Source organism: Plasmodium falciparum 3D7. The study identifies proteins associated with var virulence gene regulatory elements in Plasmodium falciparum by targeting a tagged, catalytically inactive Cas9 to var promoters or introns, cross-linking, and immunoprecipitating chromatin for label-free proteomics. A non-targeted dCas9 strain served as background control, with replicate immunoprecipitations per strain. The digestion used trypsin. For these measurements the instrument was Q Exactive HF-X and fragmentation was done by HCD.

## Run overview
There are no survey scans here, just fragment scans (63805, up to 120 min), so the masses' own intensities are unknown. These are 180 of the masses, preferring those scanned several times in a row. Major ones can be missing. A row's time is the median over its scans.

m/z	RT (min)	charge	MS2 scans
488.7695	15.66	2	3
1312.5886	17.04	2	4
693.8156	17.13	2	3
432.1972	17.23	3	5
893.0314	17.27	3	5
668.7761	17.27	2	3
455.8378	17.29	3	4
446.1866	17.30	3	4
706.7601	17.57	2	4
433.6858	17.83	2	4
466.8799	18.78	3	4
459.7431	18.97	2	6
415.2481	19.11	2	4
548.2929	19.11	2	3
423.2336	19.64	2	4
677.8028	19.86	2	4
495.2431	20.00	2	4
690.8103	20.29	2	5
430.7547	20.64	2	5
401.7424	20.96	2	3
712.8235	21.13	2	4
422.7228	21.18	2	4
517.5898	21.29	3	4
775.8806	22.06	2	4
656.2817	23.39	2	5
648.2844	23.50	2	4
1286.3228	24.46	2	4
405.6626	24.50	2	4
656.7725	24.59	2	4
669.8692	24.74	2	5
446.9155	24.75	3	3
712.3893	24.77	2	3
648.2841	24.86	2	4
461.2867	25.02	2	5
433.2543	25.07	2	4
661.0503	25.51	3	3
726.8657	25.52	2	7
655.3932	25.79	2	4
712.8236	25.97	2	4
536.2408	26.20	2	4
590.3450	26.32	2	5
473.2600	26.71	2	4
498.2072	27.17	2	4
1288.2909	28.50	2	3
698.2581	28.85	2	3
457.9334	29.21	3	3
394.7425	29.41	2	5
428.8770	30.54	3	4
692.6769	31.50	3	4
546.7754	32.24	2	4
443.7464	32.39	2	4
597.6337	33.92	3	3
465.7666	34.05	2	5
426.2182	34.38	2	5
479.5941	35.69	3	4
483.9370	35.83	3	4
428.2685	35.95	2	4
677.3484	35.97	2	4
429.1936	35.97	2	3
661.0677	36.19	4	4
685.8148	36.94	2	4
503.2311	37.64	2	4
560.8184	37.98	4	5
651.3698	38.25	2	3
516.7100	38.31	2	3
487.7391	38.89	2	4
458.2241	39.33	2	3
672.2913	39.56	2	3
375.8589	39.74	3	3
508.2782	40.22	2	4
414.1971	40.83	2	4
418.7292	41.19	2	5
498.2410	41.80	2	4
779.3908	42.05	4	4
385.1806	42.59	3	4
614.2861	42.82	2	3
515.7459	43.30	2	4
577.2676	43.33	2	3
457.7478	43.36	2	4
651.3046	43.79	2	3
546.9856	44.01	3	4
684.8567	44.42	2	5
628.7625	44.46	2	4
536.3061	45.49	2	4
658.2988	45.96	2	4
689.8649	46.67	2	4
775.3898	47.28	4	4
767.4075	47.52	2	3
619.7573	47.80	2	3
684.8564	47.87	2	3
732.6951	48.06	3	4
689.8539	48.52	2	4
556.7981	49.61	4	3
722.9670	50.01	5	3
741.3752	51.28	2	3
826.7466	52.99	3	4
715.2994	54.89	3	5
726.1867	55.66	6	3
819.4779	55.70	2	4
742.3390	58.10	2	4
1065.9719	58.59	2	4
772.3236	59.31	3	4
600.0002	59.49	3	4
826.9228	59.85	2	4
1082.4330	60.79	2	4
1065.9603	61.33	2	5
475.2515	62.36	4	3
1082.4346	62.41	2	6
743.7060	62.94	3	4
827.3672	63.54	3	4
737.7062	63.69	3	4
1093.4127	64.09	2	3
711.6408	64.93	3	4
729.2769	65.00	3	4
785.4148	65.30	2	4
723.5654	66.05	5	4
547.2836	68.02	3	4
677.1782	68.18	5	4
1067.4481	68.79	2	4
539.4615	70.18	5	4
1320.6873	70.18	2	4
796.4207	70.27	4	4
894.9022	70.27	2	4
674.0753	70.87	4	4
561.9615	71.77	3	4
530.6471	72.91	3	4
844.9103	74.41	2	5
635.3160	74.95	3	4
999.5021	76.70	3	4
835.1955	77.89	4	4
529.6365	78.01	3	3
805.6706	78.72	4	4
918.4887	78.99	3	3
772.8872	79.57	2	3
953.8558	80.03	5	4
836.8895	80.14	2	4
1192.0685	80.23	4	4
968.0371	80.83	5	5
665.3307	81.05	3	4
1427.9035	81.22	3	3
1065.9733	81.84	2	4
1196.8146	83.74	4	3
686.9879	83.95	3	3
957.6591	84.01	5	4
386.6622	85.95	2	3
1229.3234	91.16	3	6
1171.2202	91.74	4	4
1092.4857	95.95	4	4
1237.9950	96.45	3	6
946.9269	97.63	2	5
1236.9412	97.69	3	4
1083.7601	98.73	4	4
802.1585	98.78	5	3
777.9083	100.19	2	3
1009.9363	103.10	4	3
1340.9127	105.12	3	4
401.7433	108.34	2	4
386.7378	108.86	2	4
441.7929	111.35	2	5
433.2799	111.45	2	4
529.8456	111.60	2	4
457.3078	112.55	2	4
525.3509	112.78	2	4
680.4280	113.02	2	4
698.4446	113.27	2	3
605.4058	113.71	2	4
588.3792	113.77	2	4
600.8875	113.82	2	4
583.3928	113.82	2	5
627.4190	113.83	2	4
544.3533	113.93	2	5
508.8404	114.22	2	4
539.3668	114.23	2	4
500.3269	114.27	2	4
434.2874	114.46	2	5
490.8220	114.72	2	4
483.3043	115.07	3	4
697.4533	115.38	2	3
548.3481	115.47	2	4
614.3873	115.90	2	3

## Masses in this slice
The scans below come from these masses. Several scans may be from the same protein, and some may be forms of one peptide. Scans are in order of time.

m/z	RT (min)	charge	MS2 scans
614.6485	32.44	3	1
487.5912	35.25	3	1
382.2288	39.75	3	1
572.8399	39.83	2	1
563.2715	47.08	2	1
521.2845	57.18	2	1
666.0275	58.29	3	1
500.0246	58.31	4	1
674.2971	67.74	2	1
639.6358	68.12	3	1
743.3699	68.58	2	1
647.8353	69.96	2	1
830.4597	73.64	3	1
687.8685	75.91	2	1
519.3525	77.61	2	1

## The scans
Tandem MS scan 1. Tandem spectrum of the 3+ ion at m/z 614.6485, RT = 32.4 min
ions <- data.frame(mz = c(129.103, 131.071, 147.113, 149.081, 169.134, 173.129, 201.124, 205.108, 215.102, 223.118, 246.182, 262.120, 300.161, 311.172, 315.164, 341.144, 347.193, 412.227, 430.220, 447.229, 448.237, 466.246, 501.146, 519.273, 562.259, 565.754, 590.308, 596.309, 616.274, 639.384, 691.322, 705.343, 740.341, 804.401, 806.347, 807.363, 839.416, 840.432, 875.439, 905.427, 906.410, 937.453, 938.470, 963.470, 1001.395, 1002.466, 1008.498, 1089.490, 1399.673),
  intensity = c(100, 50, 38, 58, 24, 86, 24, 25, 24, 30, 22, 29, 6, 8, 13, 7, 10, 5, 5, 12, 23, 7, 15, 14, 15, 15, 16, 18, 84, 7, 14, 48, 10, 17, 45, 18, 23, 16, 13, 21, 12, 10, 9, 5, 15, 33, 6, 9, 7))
Best match: SLNKPVNSPVDDNTDVK
How sure: very strong, 99%
From: Serine/threonine protein phosphatase UIS2, putative (PF3D7_1464600, Q8IKJ1)
Marked peaks: 147.113 [y1 +K] | 246.182 [y2 +V] | 691.322 [y6] | 806.347 [y7 +D] | 905.427 [y8 +V] | 1002.466 [y9 +P] | 1089.490 [y10 +S] | 1399.673 [y13 +PVN] | 201.124 [b2 +SL] | 315.164 [b3 +N] | 639.384 [b6 +KPV] | 129.103 [y1-18] | 223.118 [y4-17^2] | 412.227 [b8-17^2] | 839.416 [b16-18^2] | 173.129 [a2] | 311.172 [PVN internal]

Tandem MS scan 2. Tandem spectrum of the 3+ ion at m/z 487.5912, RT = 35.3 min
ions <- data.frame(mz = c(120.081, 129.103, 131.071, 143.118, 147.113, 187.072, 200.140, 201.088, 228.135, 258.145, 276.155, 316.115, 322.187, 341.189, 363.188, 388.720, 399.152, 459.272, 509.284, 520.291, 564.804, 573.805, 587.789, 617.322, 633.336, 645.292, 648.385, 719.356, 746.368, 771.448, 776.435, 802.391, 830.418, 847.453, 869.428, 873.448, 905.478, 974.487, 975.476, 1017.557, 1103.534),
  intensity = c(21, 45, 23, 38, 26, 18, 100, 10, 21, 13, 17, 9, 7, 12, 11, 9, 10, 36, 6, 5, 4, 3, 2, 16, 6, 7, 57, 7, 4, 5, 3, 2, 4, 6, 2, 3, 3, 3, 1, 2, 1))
Best match: NLSEGIKNEISEK
How sure: very strong, 99%
From: 26S protease regulatory subunit 8, putative (PF3D7_1248900, Q8I4U5)
Marked peaks: 147.113 [y1 +K] | 276.155 [y2 +E] | 363.188 [y3 +S] | 719.356 [y6 +NEI] | 847.453 [y7 +K] | 1017.557 [y9 +GI] | 509.284 [y9^2] | 573.805 [y10^2 +E] | 617.322 [y11^2 +S] | 228.135 [b2 +NL] | 129.103 [y1-18] | 258.145 [y2-18] | 564.804 [y10-18^2] | 200.140 [a2] | 187.072 [EG internal]

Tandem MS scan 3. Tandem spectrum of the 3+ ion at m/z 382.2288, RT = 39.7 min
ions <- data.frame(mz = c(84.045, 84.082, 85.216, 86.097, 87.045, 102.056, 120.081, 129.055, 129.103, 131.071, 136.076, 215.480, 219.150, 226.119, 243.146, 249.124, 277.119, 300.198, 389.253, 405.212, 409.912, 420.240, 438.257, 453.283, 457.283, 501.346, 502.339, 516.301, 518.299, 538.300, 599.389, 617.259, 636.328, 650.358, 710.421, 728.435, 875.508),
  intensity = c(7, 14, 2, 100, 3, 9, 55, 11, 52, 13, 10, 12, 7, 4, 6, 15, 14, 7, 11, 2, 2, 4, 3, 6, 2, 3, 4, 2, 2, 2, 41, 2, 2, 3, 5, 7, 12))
Best match: IGVFEPLNKK
How sure: very strong, 99%
From: Heat shock protein 101 (PF3D7_1116800, Q8IIJ8)
Marked peaks: 389.253 [y3 +NKK] | 502.339 [y4 +L] | 599.389 [y5 +P] | 300.198 [y5^2] | 728.435 [y6 +E] | 875.508 [y7 +F] | 438.257 [y7^2] | 516.301 [y9^2 +GV] | 129.103 [y1-18] | 710.421 [y6-18] | 243.146 [NK internal] | 249.124 [FE-28 internal] | 277.119 [FE internal] | 453.283 [PLNK internal] | 84.045 [imm E-18] | 84.082 [imm K-17] | 86.097 [imm L/I] | 102.056 [imm E] | 120.081 [imm F]

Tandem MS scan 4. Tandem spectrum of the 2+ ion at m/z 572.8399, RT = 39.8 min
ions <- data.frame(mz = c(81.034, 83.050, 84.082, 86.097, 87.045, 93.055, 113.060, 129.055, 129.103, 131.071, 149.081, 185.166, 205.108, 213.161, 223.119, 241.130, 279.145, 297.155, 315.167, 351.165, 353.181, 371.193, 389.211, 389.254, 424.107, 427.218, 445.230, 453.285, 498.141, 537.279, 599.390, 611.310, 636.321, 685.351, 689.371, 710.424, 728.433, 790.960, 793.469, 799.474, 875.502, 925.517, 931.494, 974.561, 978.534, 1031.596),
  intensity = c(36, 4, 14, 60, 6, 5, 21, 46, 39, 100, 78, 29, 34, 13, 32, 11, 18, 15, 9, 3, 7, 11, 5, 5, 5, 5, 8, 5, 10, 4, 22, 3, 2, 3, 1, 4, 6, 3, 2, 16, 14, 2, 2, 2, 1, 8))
Same neutral mass as scan 3, at another charge and at about the same time. The peaks in common include scan 3's y3, y5, y6 and y7.
Best match: IGVFEPLNKK
How sure: very strong, 99%
From: Heat shock protein 101 (PF3D7_1116800, Q8IIJ8)
Marked peaks: 389.254 [y3 +NKK] | 599.390 [y5 +PL] | 728.433 [y6 +E] | 875.502 [y7 +F] | 974.561 [y8 +V] | 1031.596 [y9 +G] | 129.103 [y1-18] | 710.424 [y6-18] | 84.082 [imm K-17] | 86.097 [imm L/I]

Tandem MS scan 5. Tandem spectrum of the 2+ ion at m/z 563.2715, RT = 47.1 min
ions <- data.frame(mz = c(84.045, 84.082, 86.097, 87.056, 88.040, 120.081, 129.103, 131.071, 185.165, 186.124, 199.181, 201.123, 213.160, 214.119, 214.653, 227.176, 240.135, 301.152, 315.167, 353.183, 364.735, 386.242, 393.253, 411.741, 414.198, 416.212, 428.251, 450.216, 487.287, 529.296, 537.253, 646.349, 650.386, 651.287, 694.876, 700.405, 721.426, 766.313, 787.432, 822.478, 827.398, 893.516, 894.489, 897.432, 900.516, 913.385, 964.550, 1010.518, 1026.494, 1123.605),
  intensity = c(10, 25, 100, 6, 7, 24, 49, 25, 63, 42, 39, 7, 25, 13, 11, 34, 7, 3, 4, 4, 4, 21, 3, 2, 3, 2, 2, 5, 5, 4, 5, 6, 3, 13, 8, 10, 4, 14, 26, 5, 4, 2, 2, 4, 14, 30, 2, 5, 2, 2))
Best match: VLFDNSSMGR
How sure: very strong, 99%
From: Serine/threonine protein phosphatase UIS2, putative (PF3D7_1464600, Q8IKJ1)
Marked peaks: 450.216 [y4] | 537.253 [y5 +S] | 651.287 [y6 +N] | 766.313 [y7 +D] | 913.385 [y8 +F] | 213.160 [b2 +VL] | 185.165 [a2] | 86.097 [imm L/I] | 87.056 [imm N] | 88.040 [imm D] | 120.081 [imm F]

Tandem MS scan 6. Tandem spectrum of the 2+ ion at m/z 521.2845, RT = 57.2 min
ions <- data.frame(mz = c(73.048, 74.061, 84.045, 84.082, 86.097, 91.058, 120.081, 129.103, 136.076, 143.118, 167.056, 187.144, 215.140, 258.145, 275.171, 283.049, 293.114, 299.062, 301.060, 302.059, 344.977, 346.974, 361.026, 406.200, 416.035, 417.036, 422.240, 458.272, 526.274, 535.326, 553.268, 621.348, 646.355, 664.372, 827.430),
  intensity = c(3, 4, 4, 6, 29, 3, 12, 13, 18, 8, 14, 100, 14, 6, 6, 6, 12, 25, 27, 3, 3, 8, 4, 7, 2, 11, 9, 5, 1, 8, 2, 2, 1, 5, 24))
Best match: TIYEIFQK
How sure: very strong, 99%
From: Serine/threonine protein phosphatase UIS2, putative (PF3D7_1464600, Q8IKJ1)
Marked peaks: 275.171 [y2 +QK] | 422.240 [y3 +F] | 535.326 [y4 +I] | 664.372 [y5 +E] | 827.430 [y6 +Y] | 215.140 [b2 +TI] | 129.103 [y1-18] | 258.145 [y2-17] | 646.355 [y5-18] | 74.061 [a1] | 187.144 [a2] | 293.114 [YE internal] | 406.200 [IYE internal] | 553.268 [YEIF internal] | 84.045 [imm E-18] | 84.082 [imm K-17] | 86.097 [imm L/I] | 120.081 [imm F] | 136.076 [imm Y]

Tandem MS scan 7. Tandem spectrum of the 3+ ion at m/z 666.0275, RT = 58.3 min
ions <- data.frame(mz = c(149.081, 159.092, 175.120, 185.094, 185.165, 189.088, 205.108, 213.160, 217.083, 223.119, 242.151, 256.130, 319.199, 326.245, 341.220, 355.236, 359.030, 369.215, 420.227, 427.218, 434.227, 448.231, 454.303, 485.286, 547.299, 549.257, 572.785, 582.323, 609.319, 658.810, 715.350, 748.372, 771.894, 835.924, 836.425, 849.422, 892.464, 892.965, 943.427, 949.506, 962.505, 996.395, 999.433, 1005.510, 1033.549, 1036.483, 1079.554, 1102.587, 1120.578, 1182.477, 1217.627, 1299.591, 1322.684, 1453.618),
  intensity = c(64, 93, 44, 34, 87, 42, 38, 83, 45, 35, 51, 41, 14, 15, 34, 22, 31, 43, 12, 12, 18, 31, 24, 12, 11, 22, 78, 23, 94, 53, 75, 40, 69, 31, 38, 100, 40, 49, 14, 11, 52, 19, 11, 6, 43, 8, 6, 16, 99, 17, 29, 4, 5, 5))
Best match: VLLQILGDGYINDNHRR
How sure: very strong, 99%
From: Heat shock protein 101 (PF3D7_1116800, Q8IIJ8)
Marked peaks: 175.120 [y1 +R] | 582.323 [y4 +NHR] | 572.785 [y9^2] | 658.810 [y11^2 +GD] | 715.350 [y12^2 +L] | 771.894 [y13^2 +I] | 835.924 [y14^2 +Q] | 892.464 [y15^2 +L] | 213.160 [b2 +VL] | 326.245 [b3 +L] | 454.303 [b4 +Q] | 1299.591 [y11-17] | 185.165 [a2] | 355.236 [LLQ internal] | 836.425 [y14^2 iso1] | 892.965 [y15^2 iso1]
Probably mixed in: IPSALTNSVSWR (2+), giving 369.215 [b4] | 448.231 [y3] | 547.299 [y4] | 748.372 [y6] | 849.422 [y7] | 962.505 [y8] | 1033.549 [y9] | 1120.578 [y10] | 1217.627 [y11]

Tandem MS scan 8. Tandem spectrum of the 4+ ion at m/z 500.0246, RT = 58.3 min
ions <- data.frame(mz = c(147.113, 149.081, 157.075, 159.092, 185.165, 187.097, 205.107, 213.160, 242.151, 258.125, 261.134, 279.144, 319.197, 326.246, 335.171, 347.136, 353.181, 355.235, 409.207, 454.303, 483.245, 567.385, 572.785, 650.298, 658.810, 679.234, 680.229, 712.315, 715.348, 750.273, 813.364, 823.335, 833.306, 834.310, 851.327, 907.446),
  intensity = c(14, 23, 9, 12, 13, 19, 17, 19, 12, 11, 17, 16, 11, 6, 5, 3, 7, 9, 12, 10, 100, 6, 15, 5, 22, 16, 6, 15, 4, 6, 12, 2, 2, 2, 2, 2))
Best match: VLLQILGDGYINDNHRR isolated at M+1
How sure: strong, 90%
From: Heat shock protein 101 (PF3D7_1116800, Q8IIJ8)
Marked peaks: 572.785 [y9^2] | 658.810 [y11^2 +GD] | 715.348 [y12^2 +L] | 213.160 [b2 +VL] | 326.246 [b3 +L] | 454.303 [b4 +Q] | 567.385 [b5 +I] | 907.446 [y7-17] | 650.298 [y11-17^2] | 185.165 [a2] | 355.235 [LLQ internal]

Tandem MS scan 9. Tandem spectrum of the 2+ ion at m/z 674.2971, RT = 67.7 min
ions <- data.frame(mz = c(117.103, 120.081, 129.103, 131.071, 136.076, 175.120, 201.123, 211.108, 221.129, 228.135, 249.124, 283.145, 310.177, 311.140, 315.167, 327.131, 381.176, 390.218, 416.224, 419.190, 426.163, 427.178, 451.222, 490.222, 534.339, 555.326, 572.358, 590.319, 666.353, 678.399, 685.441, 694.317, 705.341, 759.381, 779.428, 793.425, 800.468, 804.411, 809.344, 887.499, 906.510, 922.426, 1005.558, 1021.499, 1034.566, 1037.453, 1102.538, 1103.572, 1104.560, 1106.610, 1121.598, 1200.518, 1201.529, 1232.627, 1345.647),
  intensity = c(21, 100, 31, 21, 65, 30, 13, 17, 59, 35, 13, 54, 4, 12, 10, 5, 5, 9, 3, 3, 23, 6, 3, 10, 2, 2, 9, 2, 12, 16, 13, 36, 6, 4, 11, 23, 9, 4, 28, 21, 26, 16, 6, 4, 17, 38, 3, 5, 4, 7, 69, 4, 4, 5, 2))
Best match: FYDLDGFAEDR
How sure: very strong, 99%
From: Serine/threonine protein phosphatase UIS2, putative (PF3D7_1464600, Q8IKJ1)
Marked peaks: 175.120 [y1 +R] | 419.190 [y3 +ED] | 490.222 [y4 +A] | 694.317 [y6 +GF] | 809.344 [y7 +D] | 922.426 [y8 +L] | 1037.453 [y9 +D] | 1200.518 [y10 +Y] | 311.140 [b2 +FY] | 426.163 [b3 +D] | 283.145 [a2] | 120.081 [imm F] | 136.076 [imm Y] | 1201.529 [y10 iso1]

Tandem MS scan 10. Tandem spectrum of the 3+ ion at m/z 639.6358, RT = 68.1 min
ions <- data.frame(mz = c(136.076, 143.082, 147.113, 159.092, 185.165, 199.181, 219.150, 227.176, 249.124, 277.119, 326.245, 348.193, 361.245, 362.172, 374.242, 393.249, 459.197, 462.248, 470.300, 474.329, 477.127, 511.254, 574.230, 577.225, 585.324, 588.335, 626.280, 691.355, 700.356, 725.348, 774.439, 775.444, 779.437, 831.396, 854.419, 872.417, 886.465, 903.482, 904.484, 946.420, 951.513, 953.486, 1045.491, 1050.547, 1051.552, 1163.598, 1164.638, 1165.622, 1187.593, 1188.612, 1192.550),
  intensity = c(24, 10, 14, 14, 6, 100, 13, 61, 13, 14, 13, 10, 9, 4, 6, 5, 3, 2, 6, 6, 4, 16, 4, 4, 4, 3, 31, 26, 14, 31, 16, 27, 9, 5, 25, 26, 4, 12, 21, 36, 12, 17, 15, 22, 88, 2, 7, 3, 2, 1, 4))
Best match: KELVDDMDVFVDYNSK
How sure: very strong, 99%
From: Heat shock protein 101 (PF3D7_1116800, Q8IIJ8)
Marked peaks: 147.113 [y1 +K] | 348.193 [y3 +NS] | 511.254 [y4 +Y] | 626.280 [y5 +D] | 725.348 [y6 +V] | 872.417 [y7 +F] | 470.300 [b4] | 585.324 [b5 +D] | 700.356 [b6 +D] | 831.396 [b7 +M] | 946.420 [b8 +D] | 1045.491 [b9 +V] | 1192.550 [b10 +F] | 854.419 [y7-18] | 953.486 [y8-18] | 362.172 [DVF internal] | 477.127 [DDMD internal] | 136.076 [imm Y]
Probably mixed in: IIFEANDILTK (2+), giving 227.176 [b2] | 361.245 [y3] | 374.242 [b3] | 474.329 [y4] | 774.439 [y7] | 903.482 [y8] | 1050.547 [y9]

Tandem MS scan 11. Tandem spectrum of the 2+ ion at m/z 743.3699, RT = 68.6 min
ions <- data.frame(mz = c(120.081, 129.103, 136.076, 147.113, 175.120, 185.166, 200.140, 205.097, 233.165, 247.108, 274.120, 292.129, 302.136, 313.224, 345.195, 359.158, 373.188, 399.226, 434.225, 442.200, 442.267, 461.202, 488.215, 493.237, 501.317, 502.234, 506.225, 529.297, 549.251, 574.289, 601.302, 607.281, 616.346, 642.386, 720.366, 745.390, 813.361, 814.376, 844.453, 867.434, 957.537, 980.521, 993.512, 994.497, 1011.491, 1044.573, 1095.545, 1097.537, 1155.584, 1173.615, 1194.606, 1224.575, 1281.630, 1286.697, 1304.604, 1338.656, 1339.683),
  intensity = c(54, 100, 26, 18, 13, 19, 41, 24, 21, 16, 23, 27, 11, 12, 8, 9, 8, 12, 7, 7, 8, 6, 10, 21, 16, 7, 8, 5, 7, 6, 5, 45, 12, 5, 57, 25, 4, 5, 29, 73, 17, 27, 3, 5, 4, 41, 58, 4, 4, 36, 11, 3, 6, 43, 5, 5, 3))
Best match: FGSVDLFINGSSSR
How sure: very strong, 99%
From: Serine/threonine protein phosphatase UIS2, putative (PF3D7_1464600, Q8IKJ1)
Marked peaks: 175.120 [y1 +R] | 493.237 [y5] | 607.281 [y6 +N] | 720.366 [y7 +I] | 867.434 [y8 +F] | 434.225 [y8^2] | 980.521 [y9 +L] | 1095.545 [y10 +D] | 1194.606 [y11 +V] | 1281.630 [y12 +S] | 1338.656 [y13 +G] | 205.097 [b2 +FG] | 292.129 [b3 +S] | 506.225 [b5 +VD] | 993.512 [b9] | 1224.575 [b12 +GSS] | 274.120 [b3-18] | 373.188 [b4-18] | 488.215 [b5-18] | 601.302 [b6-18] | 302.136 [SVD internal] | 359.158 [GSVD internal] | 120.081 [imm F]

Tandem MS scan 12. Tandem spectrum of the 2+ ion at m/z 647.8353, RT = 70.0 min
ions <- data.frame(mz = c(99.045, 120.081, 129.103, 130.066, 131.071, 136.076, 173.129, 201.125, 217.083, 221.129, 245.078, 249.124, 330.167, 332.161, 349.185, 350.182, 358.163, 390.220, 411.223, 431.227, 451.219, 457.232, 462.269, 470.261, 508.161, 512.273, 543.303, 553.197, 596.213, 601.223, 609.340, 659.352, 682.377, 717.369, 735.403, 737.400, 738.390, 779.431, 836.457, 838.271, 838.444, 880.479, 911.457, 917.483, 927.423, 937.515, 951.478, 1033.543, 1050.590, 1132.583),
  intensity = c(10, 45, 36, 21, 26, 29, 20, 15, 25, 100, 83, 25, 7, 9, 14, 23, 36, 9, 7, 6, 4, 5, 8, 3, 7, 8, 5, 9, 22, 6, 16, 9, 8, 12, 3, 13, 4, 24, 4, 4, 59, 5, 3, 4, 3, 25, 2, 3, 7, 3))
Best match: DELVTQFISSR
How sure: very strong, 99%
From: Serine/threonine protein phosphatase UIS2, putative (PF3D7_1464600, Q8IKJ1)
Marked peaks: 349.185 [y3 +SSR] | 462.269 [y4 +I] | 609.340 [y5 +F] | 737.400 [y6 +Q] | 838.444 [y7 +T] | 937.515 [y8 +V] | 1050.590 [y9 +L] | 245.078 [b2 +DE] | 358.163 [b3 +L] | 457.232 [b4 +V] | 332.161 [y3-17] | 217.083 [a2] | 330.167 [a3] | 173.129 [VT-28 internal] | 201.125 [VT internal] | 120.081 [imm F]

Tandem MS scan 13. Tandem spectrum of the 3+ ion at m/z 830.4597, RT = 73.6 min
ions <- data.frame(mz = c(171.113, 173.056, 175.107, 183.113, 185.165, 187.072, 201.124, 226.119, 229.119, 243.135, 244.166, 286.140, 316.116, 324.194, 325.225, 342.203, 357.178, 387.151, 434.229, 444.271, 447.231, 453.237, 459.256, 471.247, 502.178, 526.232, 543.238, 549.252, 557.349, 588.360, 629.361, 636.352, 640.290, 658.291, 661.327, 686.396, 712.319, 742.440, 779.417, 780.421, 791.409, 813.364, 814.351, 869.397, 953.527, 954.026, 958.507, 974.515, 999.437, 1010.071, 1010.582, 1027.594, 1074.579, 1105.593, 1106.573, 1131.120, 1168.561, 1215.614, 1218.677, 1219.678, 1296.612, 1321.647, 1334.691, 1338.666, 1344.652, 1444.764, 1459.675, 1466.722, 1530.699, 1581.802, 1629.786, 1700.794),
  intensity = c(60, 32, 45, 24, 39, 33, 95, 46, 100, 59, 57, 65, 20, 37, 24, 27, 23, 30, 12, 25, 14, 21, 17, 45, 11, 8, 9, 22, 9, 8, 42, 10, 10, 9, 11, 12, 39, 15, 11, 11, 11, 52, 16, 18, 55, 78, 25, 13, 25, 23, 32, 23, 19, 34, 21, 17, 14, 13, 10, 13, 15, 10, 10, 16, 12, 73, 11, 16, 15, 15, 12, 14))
Best match: EVIELPVKHPEIFESLGISQPK
How sure: very strong, 99%
From: 26S protease regulatory subunit 8, putative (PF3D7_1248900, Q8I4U5)
Marked peaks: 244.166 [y2 +PK] | 459.256 [y4 +SQ] | 629.361 [y6 +GI] | 742.440 [y7 +L] | 958.507 [y9 +ES] | 1105.593 [y10 +F] | 1218.677 [y11 +I] | 1444.764 [y13 +PE] | 1581.802 [y14 +H] | 791.409 [y14^2] | 953.527 [y17^2 +PVK] | 1010.071 [y18^2 +L] | 1074.579 [y19^2 +E] | 1131.120 [y20^2 +I] | 229.119 [b2 +EV] | 342.203 [b3 +I] | 471.247 [b4 +E] | 636.352 [b11^2] | 324.194 [b3-18] | 453.237 [b4-18] | 1027.594 [b9-18] | 201.124 [a2] | 171.113 [LG internal] | 226.119 [QP internal] | 243.135 [IE internal] | 325.225 [PVK internal] | 954.026 [y17^2 iso1] | 1219.678 [y11 iso1]

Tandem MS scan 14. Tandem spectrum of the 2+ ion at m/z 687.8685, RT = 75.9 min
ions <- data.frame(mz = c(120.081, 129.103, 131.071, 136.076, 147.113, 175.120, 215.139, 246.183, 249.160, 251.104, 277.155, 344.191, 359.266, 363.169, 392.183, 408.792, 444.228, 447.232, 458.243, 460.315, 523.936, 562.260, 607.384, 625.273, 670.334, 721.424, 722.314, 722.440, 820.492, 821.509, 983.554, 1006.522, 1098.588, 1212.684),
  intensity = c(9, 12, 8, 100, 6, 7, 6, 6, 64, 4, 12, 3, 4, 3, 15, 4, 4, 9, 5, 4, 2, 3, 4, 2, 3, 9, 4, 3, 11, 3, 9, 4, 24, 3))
Best match: YLDYVNFTIVK
How sure: very strong, 99%
From: Serine/threonine protein phosphatase UIS2, putative (PF3D7_1464600, Q8IKJ1)
Marked peaks: 147.113 [y1 +K] | 246.183 [y2 +V] | 359.266 [y3 +I] | 460.315 [y4 +T] | 607.384 [y5 +F] | 721.424 [y6 +N] | 820.492 [y7 +V] | 983.554 [y8 +Y] | 1098.588 [y9 +D] | 277.155 [b2 +YL] | 392.183 [b3 +D] | 129.103 [y1-18] | 249.160 [a2] | 215.139 [TI internal] | 363.169 [NFT internal] | 120.081 [imm F] | 136.076 [imm Y]

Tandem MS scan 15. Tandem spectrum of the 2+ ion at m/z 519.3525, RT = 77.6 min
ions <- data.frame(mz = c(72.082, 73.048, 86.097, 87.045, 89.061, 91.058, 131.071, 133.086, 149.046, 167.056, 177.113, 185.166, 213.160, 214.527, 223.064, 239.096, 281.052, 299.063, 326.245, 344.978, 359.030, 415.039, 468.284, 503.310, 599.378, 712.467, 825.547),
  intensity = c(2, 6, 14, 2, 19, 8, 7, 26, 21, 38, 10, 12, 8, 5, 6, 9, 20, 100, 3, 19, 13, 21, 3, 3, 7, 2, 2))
Best match: IVLLPLEKI
How sure: strong, 90%
From: Aminomethyltransferase, putative (PF3D7_1452200, Q8IKV4)
Marked peaks: 599.378 [y5] | 712.467 [y6 +L] | 825.547 [y7 +L] | 213.160 [b2 +IV] | 326.245 [b3 +L] | 185.166 [a2] | 72.082 [imm V] | 86.097 [imm L/I]

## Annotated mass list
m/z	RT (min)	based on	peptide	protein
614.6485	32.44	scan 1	SLNKPVNSPVDDNTDVK	Serine/threonine protein phosphatase UIS2, putative (Q8IKJ1)
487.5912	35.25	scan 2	NLSEGIKNEISEK	26S protease regulatory subunit 8, putative (Q8I4U5)
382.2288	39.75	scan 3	IGVFEPLNKK	Heat shock protein 101 (Q8IIJ8)
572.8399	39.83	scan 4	IGVFEPLNKK	Heat shock protein 101 (Q8IIJ8)
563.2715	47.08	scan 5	VLFDNSSMGR	Serine/threonine protein phosphatase UIS2, putative (Q8IKJ1)
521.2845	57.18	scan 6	TIYEIFQK	Serine/threonine protein phosphatase UIS2, putative (Q8IKJ1)
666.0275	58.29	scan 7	VLLQILGDGYINDNHRR	Heat shock protein 101 (Q8IIJ8)
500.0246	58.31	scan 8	VLLQILGDGYINDNHRR isolated at M+1	Heat shock protein 101 (Q8IIJ8)
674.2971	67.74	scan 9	FYDLDGFAEDR	Serine/threonine protein phosphatase UIS2, putative (Q8IKJ1)
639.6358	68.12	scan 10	KELVDDMDVFVDYNSK	Heat shock protein 101 (Q8IIJ8)
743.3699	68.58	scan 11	FGSVDLFINGSSSR	Serine/threonine protein phosphatase UIS2, putative (Q8IKJ1)
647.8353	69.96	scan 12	DELVTQFISSR	Serine/threonine protein phosphatase UIS2, putative (Q8IKJ1)
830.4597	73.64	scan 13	EVIELPVKHPEIFESLGISQPK	26S protease regulatory subunit 8, putative (Q8I4U5)
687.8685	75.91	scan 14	YLDYVNFTIVK	Serine/threonine protein phosphatase UIS2, putative (Q8IKJ1)
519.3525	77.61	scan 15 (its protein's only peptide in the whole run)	IVLLPLEKI	Aminomethyltransferase, putative (Q8IKV4) (rests on one peptide)

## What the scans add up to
- Scans 1, 5, 6, 9, 11, 12 and 14: 7 peptides of Serine/threonine protein phosphatase UIS2, putative (PF3D7_1464600, Q8IKJ1). These scans cover residues 80-90, 199-206, 265-281, 947-970, 1024-1034 and 1055-1065 of its 1442 residues.
- Scans 2 and 13: 2 peptides of 26S protease regulatory subunit 8, putative (PF3D7_1248900, Q8I4U5). These scans cover residues 12-24 and 193-214 of its 435 residues.
- Scans 3, 4, 7, 8 and 10: 3 peptides of Heat shock protein 101 (PF3D7_1116800, Q8IIJ8). These scans cover residues 722-738, 804-813 and 880-895 of its 906 residues.